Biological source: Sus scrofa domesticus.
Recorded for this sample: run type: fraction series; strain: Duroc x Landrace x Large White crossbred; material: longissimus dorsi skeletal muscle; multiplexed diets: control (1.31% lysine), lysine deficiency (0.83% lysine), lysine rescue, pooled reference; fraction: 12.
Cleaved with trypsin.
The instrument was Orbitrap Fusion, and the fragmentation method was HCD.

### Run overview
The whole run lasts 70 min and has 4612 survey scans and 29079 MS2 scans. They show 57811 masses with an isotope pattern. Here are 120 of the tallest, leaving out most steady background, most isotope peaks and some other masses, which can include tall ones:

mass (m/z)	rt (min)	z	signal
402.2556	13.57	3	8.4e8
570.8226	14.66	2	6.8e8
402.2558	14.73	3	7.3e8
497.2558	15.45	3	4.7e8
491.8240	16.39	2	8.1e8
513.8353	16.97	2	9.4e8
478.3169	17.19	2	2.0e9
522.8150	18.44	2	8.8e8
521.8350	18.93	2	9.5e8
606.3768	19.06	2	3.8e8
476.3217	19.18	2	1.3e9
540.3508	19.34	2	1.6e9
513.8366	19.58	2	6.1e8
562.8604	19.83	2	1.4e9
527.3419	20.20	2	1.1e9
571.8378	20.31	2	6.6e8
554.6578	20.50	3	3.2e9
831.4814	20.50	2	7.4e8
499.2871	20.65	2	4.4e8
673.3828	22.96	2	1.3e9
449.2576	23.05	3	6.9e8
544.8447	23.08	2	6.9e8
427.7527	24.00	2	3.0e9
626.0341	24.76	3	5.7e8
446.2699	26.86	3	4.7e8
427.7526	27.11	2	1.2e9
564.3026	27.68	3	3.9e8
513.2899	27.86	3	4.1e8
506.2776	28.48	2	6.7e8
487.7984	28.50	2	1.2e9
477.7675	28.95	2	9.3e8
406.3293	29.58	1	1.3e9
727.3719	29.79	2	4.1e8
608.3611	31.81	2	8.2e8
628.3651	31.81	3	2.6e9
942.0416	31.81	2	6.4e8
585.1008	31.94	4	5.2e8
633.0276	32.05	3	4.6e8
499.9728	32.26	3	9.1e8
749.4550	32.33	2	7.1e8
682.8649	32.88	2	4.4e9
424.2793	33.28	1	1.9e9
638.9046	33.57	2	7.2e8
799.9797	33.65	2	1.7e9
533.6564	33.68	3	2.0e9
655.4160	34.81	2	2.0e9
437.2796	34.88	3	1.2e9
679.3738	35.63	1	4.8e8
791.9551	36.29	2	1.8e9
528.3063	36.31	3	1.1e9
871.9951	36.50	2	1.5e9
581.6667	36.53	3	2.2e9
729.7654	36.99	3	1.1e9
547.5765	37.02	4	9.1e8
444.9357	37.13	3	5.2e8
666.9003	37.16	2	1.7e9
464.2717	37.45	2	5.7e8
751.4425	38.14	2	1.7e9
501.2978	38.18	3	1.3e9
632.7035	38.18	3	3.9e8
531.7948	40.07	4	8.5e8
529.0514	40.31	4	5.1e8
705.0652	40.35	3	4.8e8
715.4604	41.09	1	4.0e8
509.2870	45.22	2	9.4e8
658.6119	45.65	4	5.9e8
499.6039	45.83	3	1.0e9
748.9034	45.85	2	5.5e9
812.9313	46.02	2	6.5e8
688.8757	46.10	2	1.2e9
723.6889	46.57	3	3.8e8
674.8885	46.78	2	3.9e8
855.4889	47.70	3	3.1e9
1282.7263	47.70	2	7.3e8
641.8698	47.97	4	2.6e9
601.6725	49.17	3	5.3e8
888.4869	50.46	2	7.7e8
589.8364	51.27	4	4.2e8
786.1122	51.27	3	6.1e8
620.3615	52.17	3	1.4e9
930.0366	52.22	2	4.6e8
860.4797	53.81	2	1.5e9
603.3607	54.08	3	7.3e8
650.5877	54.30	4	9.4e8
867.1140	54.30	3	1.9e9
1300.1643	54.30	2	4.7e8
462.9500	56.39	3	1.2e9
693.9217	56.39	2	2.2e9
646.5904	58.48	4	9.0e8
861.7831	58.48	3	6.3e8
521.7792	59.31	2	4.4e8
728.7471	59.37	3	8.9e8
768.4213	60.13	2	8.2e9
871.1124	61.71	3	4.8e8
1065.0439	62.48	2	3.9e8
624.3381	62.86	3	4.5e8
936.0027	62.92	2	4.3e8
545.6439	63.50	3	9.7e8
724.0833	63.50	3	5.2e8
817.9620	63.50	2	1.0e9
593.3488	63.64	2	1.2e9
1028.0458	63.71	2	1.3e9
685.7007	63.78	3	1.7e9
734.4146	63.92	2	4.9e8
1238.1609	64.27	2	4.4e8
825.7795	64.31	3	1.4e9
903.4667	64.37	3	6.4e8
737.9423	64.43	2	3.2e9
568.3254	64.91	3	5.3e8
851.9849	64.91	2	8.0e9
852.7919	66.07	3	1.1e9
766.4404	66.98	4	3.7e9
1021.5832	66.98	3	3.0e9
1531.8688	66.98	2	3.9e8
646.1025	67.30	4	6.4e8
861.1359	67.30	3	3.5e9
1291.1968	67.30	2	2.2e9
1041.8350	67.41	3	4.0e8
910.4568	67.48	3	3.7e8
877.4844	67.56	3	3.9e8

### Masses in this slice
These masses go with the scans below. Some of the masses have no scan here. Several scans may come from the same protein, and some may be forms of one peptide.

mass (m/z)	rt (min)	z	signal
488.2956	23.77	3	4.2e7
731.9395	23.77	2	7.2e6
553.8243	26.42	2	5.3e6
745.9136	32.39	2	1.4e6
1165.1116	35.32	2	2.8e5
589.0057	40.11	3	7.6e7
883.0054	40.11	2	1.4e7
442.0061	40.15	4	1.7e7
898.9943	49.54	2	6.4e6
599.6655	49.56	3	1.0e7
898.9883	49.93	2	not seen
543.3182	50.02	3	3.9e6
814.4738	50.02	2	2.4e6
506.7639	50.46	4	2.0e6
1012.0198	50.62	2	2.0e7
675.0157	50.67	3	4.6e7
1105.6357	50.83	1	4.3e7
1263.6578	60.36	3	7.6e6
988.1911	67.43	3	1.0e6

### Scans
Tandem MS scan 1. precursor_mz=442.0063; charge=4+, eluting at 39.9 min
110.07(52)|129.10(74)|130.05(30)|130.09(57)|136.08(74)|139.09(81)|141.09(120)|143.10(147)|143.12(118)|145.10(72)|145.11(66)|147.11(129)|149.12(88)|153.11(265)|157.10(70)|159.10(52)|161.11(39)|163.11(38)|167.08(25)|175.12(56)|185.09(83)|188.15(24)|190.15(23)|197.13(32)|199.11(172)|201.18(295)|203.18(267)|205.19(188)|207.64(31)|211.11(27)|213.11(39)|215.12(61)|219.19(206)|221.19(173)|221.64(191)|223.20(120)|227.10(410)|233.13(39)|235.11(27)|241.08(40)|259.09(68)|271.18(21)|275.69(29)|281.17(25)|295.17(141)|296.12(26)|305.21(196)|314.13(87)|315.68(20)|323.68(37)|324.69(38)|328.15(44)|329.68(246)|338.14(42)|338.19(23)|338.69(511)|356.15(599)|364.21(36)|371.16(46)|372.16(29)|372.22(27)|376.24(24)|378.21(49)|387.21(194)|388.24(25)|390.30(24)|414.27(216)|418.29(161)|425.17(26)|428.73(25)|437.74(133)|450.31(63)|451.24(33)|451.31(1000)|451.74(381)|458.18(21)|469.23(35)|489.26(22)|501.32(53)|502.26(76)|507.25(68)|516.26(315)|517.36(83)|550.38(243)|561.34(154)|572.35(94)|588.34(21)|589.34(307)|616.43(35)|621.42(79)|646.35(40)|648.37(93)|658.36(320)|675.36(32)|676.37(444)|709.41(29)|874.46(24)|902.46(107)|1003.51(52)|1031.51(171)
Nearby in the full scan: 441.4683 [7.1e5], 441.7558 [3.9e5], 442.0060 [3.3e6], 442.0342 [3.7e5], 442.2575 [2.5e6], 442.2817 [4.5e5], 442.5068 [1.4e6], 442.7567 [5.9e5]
Top hit: [+304.2054]-HFSPEEIAVK[+304.2054]
Probability correct: 99%
Explained peaks: 451.31: y1, 356.15: internal-PEE, 338.69: b3++, 676.37: b3, 227.10: internal-PE, 451.74: b5++, 658.36: b3-H2O, 516.26: b6++, 589.34: b2, 329.68: b3-H2O++, 550.38: y2, 414.27: a1, 387.21: b4++, 221.64: b1++, 199.11: internal-PE-CO, 1031.51: b6, 561.34: a2, 295.17: b2++, 902.46: b5, 648.37: a3, 314.13: internal-SPE, 185.09: internal-SP, 621.42: y3, 157.10: internal-SP-CO, 507.25: b6-H2O++, 259.09: internal-EE, 110.07: imm(H), 1003.51: a6, 378.21: b4-H2O++, 338.14: internal-PEE-H2O, 241.08: internal-EE-H2O, 469.23: internal-PEEI, 275.69: y2++, 235.11: internal-FS, 296.12: internal-SPE-H2O, 167.08: internal-SP-H2O, 874.46: a5

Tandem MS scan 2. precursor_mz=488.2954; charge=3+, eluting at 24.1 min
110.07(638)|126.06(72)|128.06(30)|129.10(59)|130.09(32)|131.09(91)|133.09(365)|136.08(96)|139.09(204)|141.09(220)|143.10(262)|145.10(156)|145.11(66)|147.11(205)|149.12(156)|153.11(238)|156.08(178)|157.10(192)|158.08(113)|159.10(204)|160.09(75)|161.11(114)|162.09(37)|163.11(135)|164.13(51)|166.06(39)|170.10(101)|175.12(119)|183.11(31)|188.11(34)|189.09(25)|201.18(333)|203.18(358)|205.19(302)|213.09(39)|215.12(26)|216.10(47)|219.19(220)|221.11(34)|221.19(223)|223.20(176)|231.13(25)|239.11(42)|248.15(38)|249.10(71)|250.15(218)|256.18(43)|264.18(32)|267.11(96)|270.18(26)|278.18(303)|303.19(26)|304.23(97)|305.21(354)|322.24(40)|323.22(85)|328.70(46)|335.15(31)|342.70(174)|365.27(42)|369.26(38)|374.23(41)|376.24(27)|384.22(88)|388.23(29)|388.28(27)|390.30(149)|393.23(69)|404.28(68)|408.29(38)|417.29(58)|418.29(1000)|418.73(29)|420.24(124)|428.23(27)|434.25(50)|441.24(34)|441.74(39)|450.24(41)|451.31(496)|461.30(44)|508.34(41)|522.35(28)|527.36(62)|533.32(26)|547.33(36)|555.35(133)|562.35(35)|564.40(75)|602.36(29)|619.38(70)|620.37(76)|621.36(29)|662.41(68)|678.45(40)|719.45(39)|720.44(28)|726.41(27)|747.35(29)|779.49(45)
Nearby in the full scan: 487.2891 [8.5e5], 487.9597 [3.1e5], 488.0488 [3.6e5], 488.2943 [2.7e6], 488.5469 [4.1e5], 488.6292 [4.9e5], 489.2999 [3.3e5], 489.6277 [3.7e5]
Top hit: [+304.2054]-IHETNLK[+304.2054]
Probability correct: 98%
Explained peaks: 418.29: b1, 110.07: imm(H), 451.31: y1, 278.18: b2++, 342.70: b3++, 390.30: a1, 555.35: b2, 384.22: b4-H2O++, 564.40: y2, 393.23: b4++, 527.36: a2, 779.49: y4, 450.24: b5++, 678.45: y3, 441.74: b5-NH3++, 441.24: b5-H2O++

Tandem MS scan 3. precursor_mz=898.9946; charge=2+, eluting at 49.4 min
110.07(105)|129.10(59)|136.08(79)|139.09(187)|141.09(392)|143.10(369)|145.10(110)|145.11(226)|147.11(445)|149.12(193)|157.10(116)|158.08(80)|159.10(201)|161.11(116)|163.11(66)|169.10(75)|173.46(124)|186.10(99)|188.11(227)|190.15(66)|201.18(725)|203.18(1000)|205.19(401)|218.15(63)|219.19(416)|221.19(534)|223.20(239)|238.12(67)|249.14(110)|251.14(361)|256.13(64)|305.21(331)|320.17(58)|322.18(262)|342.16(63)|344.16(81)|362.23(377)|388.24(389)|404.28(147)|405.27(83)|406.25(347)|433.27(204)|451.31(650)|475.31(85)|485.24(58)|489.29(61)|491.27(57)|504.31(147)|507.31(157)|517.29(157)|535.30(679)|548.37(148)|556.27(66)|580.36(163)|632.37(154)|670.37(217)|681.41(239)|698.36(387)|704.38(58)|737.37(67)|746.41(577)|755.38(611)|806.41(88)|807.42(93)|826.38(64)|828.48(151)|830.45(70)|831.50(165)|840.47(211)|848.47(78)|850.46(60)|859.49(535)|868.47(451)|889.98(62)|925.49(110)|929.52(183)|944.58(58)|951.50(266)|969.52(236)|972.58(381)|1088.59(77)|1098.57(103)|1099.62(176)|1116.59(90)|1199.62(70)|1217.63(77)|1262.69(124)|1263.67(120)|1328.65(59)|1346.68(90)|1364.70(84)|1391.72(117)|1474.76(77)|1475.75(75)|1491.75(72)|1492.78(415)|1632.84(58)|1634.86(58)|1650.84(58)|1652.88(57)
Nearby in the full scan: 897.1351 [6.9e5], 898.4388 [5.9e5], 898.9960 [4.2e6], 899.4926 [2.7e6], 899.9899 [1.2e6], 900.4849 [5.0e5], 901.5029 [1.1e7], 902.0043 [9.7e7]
Top hit: [+304.2054]-TEYGLTFTEK[+304.2054]
Probability correct: 99%
Explained peaks: 535.30: b2, 451.31: y1, 755.38: b4, 868.47: b5, 698.36: b3, 406.25: b1, 951.50: b6-H2O, 681.41: y3, 969.52: b6, 670.37: a3, 840.47: a5, 929.52: y5, 1099.62: y7, 580.36: y2, 517.29: b2-H2O, 507.31: a2, 828.48: y4, 1262.69: y8, 1391.72: y9, 1098.57: b7-H2O, 1346.68: b9, 1116.59: b7, 136.08: imm(Y), 1088.59: a7, 1217.63: b8, 1199.62: b8-H2O, 737.37: b4-H2O, 889.98: precursor-H2O++, 850.46: b5-H2O, 1328.65: b9-H2O

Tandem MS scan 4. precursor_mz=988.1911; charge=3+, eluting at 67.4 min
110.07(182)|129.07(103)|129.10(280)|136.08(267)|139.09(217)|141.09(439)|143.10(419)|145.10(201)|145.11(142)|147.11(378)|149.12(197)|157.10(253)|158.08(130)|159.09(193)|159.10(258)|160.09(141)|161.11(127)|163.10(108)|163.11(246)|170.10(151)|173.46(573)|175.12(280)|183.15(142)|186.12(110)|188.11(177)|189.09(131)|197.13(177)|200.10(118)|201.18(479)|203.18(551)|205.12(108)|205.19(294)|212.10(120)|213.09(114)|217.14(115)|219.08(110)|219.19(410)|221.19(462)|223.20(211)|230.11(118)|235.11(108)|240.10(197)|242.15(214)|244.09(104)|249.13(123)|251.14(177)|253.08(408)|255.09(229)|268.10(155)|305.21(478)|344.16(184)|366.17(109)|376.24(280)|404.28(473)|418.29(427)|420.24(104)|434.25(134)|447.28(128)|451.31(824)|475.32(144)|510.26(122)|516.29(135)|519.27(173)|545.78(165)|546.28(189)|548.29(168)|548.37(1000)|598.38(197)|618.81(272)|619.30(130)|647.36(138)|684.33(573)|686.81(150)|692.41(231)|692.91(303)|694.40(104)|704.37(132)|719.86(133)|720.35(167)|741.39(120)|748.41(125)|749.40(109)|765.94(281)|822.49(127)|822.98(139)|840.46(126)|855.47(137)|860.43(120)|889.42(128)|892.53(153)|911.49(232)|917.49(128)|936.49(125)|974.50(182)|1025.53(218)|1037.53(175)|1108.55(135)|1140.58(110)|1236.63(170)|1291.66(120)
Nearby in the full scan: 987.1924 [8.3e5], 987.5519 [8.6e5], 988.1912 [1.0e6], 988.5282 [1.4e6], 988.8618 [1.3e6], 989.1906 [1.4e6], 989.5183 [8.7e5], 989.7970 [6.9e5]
Top hit: [+304.2054]-VAM[+15.9949]QDATAQMAMLQFISSGLPK[+304.2054]
Probability correct: 90%
Explained peaks: 548.37: y2, 451.31: y1, 404.28: b1, 1037.53: b7, 1236.63: b9, 892.53: y6, 475.32: b2, 855.47: y13-NH3++, 1108.55: b8, 936.49: b6

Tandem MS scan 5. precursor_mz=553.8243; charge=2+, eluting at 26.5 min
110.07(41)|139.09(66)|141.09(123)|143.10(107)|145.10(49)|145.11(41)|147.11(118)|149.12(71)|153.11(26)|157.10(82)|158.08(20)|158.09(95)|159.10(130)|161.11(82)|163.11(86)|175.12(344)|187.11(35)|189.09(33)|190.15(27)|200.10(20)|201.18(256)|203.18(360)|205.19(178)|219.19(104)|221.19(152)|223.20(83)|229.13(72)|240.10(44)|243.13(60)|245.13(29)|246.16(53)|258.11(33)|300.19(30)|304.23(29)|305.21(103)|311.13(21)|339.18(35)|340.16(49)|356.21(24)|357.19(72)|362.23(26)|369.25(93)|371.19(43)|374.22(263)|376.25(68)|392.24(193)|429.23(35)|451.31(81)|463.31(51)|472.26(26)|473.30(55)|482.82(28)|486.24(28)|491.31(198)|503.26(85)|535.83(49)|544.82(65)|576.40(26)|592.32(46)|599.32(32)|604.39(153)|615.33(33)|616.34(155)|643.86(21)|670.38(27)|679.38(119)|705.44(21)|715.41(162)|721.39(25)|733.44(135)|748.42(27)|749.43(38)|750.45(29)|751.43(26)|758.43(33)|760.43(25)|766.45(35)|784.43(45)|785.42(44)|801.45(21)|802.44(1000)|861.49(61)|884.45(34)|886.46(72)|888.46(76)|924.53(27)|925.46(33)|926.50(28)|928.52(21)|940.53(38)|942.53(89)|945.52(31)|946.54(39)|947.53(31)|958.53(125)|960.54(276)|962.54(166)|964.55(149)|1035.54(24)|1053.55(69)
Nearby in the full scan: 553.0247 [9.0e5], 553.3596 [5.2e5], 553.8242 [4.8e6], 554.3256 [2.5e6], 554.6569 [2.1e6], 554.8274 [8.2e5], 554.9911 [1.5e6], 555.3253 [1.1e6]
Top hit: [+304.2054]-SVLEQAR
Probability correct: 90%
Explained peaks: 175.12: y1, 374.22: y3, 491.31: b2, 392.24: b1, 715.41: y6, 616.34: y5, 604.39: b3, 733.44: b4, 158.09: y1-NH3, 503.26: y4, 229.13: y2-NH3, 357.19: y3-NH3, 544.82: precursor-H2O++, 861.49: b5, 473.30: b2-H2O, 246.16: y2, 463.31: a2, 371.19: internal-LEQ, 599.32: y5-NH3, 486.24: y4-NH3, 576.40: a3, 356.21: y3-H2O, 705.44: a4

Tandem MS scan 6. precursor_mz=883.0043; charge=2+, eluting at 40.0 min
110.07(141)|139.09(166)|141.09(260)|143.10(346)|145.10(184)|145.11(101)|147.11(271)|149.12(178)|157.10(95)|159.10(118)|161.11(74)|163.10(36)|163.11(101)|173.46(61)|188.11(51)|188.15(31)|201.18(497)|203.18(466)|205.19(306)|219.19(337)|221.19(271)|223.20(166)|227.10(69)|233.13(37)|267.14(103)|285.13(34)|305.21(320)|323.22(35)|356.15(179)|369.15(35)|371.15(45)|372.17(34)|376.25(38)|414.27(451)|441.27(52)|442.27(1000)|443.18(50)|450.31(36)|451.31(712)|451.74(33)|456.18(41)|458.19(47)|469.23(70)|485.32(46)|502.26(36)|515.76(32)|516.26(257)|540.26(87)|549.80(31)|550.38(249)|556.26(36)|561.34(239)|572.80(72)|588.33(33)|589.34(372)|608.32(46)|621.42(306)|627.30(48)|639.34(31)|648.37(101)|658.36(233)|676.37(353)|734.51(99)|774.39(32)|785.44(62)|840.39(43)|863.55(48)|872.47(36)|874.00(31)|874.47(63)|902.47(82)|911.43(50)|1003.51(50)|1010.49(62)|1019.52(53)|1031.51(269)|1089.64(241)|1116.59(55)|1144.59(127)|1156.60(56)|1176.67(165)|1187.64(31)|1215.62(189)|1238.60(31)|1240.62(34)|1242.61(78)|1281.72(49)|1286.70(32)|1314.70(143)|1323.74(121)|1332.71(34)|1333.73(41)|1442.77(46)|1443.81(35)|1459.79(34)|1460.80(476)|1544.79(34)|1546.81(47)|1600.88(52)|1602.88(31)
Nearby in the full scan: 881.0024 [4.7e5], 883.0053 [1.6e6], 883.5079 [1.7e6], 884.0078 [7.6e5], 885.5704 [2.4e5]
The same neutral mass as scan 1, in a different charge state and at about the same time. Shared peaks include scan 1's b3, b5, b5++, b6, b6++, y1, y2 and y3.
Top hit: [+304.2054]-HFSPEEIAVK[+304.2054]
Probability correct: 99%
Explained peaks: 442.27: b1, 451.31: y1, 414.27: a1, 589.34: b2, 676.37: b3, 621.42: y3, 1031.51: b6, 516.26: b6++, 550.38: y2, 1089.64: y7, 561.34: a2, 658.36: b3-H2O, 1215.62: b8, 356.15: internal-PEE, 1176.67: y8, 1314.70: b9, 110.07: imm(H), 1144.59: b7, 1323.74: y9, 648.37: a3, 540.26: internal-PEEIA, 902.47: b5, 572.80: b7++, 469.23: internal-PEEI, 227.10: internal-PE, 1116.59: a7, 1003.51: a6, 863.55: y5, 608.32: b8++, 451.74: b5++, 1286.70: a9, 874.00: precursor-H2O++, 639.34: internal-PEEIAV

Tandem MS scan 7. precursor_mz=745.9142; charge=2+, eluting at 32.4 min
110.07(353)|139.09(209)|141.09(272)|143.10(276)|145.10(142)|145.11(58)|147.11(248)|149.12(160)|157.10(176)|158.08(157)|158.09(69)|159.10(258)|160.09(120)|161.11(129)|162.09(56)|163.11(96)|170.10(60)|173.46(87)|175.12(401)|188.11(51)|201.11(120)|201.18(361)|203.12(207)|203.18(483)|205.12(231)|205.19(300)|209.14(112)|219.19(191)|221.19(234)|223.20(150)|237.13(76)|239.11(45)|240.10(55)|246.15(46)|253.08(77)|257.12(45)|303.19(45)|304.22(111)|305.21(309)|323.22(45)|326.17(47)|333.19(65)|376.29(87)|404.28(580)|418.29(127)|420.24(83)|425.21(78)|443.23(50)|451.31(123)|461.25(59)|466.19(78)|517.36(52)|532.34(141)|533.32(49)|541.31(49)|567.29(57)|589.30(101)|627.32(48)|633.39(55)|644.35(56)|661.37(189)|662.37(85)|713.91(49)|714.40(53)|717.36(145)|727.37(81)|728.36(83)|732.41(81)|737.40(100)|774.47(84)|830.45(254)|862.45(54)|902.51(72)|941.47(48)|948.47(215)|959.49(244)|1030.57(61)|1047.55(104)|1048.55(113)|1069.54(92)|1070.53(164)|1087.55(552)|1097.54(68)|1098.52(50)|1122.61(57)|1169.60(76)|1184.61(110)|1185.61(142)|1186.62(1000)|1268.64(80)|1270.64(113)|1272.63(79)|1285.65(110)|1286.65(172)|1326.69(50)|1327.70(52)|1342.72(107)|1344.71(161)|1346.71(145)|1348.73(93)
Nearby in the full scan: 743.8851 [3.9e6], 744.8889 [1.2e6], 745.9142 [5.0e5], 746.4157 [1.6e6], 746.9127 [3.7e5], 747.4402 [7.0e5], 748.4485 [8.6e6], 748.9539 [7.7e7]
Top hit: [+304.2054]-VQELQQQSAR
Probability correct: 99%
Explained peaks: 404.28: b1, 1087.55: y9, 175.12: y1, 830.45: y7, 959.49: y8, 661.37: b3, 1070.53: y9-NH3, 717.36: y6, 532.34: b2, 589.30: y5, 737.40: precursor-NH3++, 1069.54: y9-H2O, 376.29: a1, 774.47: b4, 902.51: b5, 158.09: y1-NH3, 333.19: y3, 1030.57: b6, 461.25: y4, 644.35: b3-NH3, 633.39: a3, 443.23: y4-H2O, 941.47: y8-H2O, 246.15: y2

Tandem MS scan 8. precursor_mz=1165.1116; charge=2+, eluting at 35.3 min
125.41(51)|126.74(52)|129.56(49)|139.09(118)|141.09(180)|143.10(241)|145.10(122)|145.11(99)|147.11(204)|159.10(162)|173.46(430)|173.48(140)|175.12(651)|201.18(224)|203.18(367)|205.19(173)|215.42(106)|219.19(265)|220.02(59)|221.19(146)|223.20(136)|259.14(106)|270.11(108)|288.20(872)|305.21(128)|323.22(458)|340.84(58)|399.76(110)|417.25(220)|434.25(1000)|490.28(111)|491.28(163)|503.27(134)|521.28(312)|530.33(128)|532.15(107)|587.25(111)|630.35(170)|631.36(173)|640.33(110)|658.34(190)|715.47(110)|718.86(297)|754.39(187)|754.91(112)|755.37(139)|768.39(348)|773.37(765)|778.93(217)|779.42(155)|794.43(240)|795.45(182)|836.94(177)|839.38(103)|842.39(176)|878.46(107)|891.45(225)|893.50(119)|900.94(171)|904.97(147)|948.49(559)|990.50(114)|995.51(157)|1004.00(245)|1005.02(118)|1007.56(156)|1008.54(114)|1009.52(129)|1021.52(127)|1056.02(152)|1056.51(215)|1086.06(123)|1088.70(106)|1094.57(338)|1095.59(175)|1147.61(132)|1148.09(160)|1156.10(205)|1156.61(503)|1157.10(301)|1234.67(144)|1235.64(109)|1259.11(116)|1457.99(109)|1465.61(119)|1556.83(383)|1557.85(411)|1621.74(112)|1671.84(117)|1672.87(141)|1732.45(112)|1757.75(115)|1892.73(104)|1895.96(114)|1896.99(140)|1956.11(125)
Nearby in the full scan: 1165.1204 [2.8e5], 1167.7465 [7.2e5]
Top hit: no reliable match

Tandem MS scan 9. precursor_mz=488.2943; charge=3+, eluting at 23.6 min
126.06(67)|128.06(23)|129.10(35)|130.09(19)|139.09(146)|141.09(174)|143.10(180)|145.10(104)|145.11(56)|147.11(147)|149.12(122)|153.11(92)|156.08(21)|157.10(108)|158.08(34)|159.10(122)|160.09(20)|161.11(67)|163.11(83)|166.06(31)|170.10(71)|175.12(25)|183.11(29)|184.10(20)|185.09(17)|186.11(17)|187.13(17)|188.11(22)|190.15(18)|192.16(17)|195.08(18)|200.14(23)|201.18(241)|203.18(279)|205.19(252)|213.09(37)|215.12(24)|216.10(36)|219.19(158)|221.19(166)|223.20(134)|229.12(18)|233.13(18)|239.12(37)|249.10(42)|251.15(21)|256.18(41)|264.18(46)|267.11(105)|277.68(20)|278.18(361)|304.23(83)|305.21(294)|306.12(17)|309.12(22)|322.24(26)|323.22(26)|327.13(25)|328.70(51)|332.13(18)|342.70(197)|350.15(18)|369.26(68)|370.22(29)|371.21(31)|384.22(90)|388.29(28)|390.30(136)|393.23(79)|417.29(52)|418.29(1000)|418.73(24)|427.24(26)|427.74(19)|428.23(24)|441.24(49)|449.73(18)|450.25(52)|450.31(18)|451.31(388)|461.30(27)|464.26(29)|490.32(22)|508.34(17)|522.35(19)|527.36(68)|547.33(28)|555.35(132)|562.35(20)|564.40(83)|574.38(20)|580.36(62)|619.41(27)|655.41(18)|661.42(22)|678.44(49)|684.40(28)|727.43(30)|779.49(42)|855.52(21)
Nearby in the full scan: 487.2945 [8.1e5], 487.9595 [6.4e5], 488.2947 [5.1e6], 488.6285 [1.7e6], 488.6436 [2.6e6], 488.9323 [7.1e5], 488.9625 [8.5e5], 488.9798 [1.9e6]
Same precursor as scan 2 and at about the same time. Recurring here: scan 2's b2++, b3++, b4++, b5++, y1, y2, y3 and y4.
Top hit: [+304.2054]-IHETNLK[+304.2054]
Probability correct: 98%
Explained peaks: 418.29: b1, 451.31: y1, 278.18: b2++, 342.70: b3++, 390.30: a1, 555.35: b2, 384.22: b4-H2O++, 564.40: y2, 393.23: b4++, 527.36: a2, 450.25: b5++, 678.44: y3, 441.24: b5-H2O++, 779.49: y4, 684.40: b3, 661.42: y3-NH3

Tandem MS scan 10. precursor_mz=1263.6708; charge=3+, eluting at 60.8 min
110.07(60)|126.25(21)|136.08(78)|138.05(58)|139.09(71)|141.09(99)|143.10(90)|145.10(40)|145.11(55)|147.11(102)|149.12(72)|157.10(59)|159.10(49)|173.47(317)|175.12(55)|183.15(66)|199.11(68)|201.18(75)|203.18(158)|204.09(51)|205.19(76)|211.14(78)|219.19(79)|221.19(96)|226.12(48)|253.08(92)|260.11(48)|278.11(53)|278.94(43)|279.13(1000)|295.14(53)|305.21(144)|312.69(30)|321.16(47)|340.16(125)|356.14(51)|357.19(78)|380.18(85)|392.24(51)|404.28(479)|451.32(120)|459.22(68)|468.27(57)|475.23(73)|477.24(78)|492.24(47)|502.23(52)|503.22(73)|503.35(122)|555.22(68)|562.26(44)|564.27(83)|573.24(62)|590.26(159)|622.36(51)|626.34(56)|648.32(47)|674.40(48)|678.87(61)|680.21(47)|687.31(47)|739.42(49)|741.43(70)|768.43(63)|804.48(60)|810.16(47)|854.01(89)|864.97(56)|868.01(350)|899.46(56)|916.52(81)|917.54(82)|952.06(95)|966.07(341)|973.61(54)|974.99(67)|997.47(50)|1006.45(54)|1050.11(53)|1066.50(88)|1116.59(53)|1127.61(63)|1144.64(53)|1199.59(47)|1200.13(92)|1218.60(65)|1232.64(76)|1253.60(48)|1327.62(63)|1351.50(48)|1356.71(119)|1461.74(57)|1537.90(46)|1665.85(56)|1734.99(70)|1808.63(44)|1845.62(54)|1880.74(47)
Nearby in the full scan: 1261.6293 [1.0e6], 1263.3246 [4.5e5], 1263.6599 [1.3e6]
Top hit: no reliable match

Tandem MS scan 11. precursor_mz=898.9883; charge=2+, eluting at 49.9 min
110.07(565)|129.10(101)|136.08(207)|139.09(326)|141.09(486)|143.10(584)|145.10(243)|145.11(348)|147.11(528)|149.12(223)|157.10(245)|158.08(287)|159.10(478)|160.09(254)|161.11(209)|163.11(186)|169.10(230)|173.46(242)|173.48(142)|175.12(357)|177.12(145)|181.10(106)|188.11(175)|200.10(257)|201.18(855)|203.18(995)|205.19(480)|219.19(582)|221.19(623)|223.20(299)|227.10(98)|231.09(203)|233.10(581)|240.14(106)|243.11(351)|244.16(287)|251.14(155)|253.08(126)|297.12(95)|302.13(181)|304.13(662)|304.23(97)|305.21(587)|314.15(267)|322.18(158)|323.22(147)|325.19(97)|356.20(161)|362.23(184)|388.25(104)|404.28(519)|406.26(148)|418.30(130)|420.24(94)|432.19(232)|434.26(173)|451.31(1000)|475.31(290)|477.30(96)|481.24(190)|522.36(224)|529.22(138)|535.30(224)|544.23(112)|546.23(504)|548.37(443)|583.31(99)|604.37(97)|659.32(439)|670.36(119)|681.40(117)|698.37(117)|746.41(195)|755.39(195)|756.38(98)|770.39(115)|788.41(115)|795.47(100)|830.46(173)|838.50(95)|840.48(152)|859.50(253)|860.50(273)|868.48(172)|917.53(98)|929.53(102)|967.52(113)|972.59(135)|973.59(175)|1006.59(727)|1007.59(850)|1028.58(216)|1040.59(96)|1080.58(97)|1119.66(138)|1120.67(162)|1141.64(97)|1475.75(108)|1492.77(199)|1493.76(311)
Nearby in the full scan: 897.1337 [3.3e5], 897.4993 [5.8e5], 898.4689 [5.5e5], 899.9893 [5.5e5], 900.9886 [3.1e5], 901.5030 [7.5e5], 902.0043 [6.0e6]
The same precursor as scan 3. Recurring here: that scan's b1, b2, b3, b4, b5, y1, y3 and y5.
Top hit: [+304.2054]-TEYGLTFTEK[+304.2054]
Probability correct: 70%
Explained peaks: 451.31: y1, 535.30: b2, 136.08: imm(Y), 755.39: b4, 868.48: b5, 840.48: a5, 406.26: b1, 670.36: a3, 681.40: y3, 698.37: b3, 929.53: y5

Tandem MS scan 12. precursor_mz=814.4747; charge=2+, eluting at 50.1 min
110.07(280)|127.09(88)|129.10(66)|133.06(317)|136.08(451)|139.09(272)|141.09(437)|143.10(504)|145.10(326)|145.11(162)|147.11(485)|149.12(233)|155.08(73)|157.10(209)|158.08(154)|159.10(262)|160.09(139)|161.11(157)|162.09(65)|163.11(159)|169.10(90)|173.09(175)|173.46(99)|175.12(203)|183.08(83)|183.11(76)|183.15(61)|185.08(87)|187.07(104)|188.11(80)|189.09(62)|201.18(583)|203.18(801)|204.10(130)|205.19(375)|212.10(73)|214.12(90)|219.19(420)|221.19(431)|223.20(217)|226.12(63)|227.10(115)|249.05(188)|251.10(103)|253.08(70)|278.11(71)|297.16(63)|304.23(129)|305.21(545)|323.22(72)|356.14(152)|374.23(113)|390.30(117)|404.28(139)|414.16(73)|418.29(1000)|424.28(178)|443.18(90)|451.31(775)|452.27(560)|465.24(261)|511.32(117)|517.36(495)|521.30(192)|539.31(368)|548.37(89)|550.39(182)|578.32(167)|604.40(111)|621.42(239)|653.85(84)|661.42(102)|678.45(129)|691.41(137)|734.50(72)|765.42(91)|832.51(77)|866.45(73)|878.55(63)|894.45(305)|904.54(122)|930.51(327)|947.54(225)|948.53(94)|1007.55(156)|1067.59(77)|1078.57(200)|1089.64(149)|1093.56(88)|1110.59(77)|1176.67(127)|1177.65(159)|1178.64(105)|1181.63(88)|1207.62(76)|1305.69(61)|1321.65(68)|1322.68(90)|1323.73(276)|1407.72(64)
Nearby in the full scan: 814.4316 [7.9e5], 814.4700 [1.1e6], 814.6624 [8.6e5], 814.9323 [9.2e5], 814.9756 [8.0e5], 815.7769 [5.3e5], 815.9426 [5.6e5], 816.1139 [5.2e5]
Relative to scan 6, the neutral mass is about 137.06 Da lighter. Recurring here: that scan's y1, y2, y3, y7 and y8. Shifted by that mass: that scan's b3 to 539.31 (b2 here), b5 to 765.42 (b4 here), b6 to 894.45 (b5 here), b8 to 1078.57 (b7 here), b9 to 1177.65 (b8 here).
Top hit: [+304.2054]-FSPEEIAVK[+304.2054]
Probability correct: 99%
Explained peaks: 451.31: y1, 539.31: b2, 894.45: b5, 621.42: y3, 1078.57: b7, 521.30: b2-H2O, 550.39: y2, 424.28: a1, 1177.65: b8, 1007.55: b6, 1089.64: y7, 1176.67: y8, 511.32: a2, 604.40: y3-NH3, 765.42: b4, 866.45: a5, 734.50: y4

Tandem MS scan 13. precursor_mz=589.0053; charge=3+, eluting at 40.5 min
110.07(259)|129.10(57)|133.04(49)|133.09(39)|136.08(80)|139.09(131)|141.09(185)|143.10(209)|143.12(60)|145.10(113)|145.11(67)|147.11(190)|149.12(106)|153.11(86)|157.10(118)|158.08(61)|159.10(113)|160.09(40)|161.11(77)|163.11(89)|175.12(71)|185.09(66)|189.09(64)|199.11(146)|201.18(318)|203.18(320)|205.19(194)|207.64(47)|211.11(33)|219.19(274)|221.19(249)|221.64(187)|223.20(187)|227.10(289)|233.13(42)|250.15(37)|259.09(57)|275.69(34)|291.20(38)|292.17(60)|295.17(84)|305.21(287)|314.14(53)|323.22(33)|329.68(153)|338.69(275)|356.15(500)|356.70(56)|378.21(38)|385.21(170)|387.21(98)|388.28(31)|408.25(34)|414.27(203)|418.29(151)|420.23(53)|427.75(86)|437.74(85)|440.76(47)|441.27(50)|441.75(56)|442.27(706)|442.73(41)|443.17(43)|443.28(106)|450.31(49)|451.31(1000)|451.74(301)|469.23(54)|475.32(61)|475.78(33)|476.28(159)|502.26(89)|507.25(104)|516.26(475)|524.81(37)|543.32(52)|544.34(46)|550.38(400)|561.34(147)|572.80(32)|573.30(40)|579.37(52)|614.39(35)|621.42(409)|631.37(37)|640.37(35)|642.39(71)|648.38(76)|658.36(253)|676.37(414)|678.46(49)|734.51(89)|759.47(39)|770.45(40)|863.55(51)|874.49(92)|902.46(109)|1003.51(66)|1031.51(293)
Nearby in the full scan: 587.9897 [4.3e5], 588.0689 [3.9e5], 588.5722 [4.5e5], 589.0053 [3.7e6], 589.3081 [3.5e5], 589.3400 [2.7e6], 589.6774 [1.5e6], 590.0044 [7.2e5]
The same neutral mass as scan 6, in a different charge state and at about the same time. Shared peaks include scan 6's b5++, b6, b6++, b7++, y1, y2, y3 and y5.
Top hit: [+304.2054]-HFSPEEIAVK[+304.2054]
Probability correct: 99%
Explained peaks: 451.31: y1, 442.27: b1, 356.15: internal-PEE, 516.26: b6++, 676.37: b3, 621.42: y3, 550.38: y2, 451.74: b5++, 1031.51: b6, 227.10: internal-PE, 338.69: b3++, 110.07: imm(H), 658.36: b3-H2O, 414.27: a1, 221.64: b1++, 329.68: b3-H2O++, 561.34: a2, 199.11: internal-PE-CO, 902.46: b5, 507.25: b6-H2O++, 387.21: b4++, 734.51: y4, 295.17: b2++, 648.38: a3, 1003.51: a6, 259.09: internal-EE, 863.55: y5, 443.17: internal-SPEE, 442.73: b5-H2O++, 573.30: b7++ 13C, 378.21: b4-H2O++, 275.69: y2++, 572.80: b7++

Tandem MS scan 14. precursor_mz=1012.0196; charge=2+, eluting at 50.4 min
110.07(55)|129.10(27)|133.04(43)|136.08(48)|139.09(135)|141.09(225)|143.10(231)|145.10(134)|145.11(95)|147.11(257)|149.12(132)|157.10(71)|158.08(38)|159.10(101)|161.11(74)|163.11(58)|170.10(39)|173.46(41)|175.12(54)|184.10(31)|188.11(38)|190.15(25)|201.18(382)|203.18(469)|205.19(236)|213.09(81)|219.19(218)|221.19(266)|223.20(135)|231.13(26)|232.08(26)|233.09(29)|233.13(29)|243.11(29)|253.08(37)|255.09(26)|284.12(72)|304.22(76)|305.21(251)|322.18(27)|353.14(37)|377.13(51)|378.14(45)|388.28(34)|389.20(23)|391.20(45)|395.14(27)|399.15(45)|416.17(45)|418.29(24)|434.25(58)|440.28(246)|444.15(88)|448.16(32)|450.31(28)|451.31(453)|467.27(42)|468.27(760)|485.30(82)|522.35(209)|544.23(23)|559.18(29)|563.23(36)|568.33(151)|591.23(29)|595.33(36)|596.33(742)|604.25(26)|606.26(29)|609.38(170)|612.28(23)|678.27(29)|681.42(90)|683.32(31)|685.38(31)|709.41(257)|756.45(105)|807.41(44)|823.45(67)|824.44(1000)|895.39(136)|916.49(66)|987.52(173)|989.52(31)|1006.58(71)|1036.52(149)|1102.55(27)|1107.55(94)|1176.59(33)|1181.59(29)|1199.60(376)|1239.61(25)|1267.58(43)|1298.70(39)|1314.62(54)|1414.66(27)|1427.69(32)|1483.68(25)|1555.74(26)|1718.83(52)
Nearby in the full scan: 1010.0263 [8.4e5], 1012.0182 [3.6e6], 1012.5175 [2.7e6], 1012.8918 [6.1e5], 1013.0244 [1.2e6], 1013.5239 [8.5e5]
Top hit: [+304.2054]-YQIDPDAC[+57.0215]FSAK[+304.2054]
Probability correct: 99%
Explained peaks: 824.44: b4, 468.27: b1, 596.33: b2, 451.31: y1, 1199.60: y8, 709.41: b3, 440.28: a1, 522.35: y2, 987.52: y6, 609.38: y3, 568.33: a2, 1036.52: b6, 756.45: y4, 1107.55: b7, 681.42: a3, 444.15: internal-PDAC[+57.0215], 213.09: internal-DP, 284.12: internal-PDA, 916.49: y5, 1314.62: y9, 136.08: imm(Y), 399.15: internal-DPDA, 807.41: b4-NH3, 1267.58: b8, 133.04: imm(C(cam)), 1427.69: y10, 1181.59: y8-H2O, 1414.66: b9, 1102.55: y7, 232.08: internal-AC[+57.0215], 1555.74: y11, 1483.68: b10-H2O

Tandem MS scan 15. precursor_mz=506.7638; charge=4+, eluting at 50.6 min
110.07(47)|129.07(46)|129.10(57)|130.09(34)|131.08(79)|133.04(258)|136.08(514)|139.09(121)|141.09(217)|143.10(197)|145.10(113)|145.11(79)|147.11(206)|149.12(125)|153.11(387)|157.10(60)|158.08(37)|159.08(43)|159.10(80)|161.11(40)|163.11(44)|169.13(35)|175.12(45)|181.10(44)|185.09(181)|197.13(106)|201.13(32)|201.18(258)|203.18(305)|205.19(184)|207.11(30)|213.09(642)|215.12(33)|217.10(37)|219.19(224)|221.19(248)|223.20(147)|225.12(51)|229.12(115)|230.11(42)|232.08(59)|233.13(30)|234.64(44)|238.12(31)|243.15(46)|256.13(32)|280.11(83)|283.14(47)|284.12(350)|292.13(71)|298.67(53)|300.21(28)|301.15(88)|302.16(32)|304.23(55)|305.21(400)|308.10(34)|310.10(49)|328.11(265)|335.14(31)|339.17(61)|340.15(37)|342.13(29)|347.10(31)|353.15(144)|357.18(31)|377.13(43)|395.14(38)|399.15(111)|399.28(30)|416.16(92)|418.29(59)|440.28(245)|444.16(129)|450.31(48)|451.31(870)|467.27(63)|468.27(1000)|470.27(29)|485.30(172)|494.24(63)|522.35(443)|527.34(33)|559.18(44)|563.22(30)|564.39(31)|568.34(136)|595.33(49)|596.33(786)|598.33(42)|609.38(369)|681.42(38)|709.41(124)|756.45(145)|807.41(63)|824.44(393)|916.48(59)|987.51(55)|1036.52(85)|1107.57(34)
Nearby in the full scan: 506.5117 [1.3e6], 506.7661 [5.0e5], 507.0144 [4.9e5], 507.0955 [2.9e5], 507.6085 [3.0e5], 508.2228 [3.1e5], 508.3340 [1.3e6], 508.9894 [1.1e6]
Top hit: [+304.2054]-YQIDPDAC[+57.0215]FSAK[+304.2054] picked at isotope +1
Probability correct: 99%
Explained peaks: 468.27: b1, 451.31: y1, 596.33: b2, 136.08: imm(Y), 522.35: y2, 824.44: b4, 609.38: y3, 284.12: internal-PDA, 328.11: internal-DPD, 133.04: imm(C(cam)), 440.28: a1, 756.45: y4, 568.34: a2, 444.16: internal-PDAC[+57.0215], 709.41: b3, 399.15: internal-DPDA, 1036.52: b6, 807.41: b4-NH3, 916.48: y5, 987.51: y6, 377.13: internal-C[+57.0215]FS-H2O, 395.14: internal-C[+57.0215]FS, 681.42: a3, 347.10: internal-DAC[+57.0215], 357.18: internal-QID

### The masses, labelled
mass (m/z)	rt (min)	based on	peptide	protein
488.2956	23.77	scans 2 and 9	[+304.2054]-IHETNLK[+304.2054]	ACO2
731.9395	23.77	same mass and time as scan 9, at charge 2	[+304.2054]-IHETNLK[+304.2054]	ACO2
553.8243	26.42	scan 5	[+304.2054]-SVLEQAR	HSPA4
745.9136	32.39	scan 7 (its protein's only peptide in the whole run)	[+304.2054]-VQELQQQSAR	Myosin-9 (A0A480TAH1) (rests on one peptide)
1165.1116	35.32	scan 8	unlabelled	-
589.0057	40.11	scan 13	[+304.2054]-HFSPEEIAVK[+304.2054]	HSPB6
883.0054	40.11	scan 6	[+304.2054]-HFSPEEIAVK[+304.2054]	HSPB6
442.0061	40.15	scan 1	[+304.2054]-HFSPEEIAVK[+304.2054]	HSPB6
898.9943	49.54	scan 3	[+304.2054]-TEYGLTFTEK[+304.2054]	VDAC1
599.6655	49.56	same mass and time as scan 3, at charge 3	[+304.2054]-TEYGLTFTEK[+304.2054]	VDAC1
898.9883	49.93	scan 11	[+304.2054]-TEYGLTFTEK[+304.2054] (uncertain)	VDAC1, if the peptide is right
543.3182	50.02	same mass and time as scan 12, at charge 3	[+304.2054]-FSPEEIAVK[+304.2054]	HSPB6
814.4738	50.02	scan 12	[+304.2054]-FSPEEIAVK[+304.2054]	HSPB6
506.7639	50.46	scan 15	[+304.2054]-YQIDPDAC[+57.0215]FSAK[+304.2054] picked at isotope +1	VDAC1
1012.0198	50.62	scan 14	[+304.2054]-YQIDPDAC[+57.0215]FSAK[+304.2054]	VDAC1
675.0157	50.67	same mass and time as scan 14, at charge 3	[+304.2054]-YQIDPDAC[+57.0215]FSAK[+304.2054]	VDAC1
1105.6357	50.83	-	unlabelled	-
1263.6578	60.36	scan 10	unlabelled	-
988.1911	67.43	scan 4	[+304.2054]-VAM[+15.9949]QDATAQMAMLQFISSGLPK[+304.2054]	ACO2

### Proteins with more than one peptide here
- Scans 1, 6, 12 and 13: 2 peptides of Heat shock protein beta-6 (HSPB6, A0A4X1TIY7). These scans cover residues 82-91 of its 163 residues.
- Scans 2, 4 and 9: 2 peptides of Aconitate hydratase, mitochondrial (ACO2, P16276). These scans cover residues 96-117 and 694-700 of its 781 residues.
- Scans 3, 14 and 15: 2 peptides of Non-selective voltage-gated ion channel VDAC1 (VDAC1, Q9MZ16). These scans cover residues 65-74 and 225-236 of its 283 residues. Scan 11 may belong here too.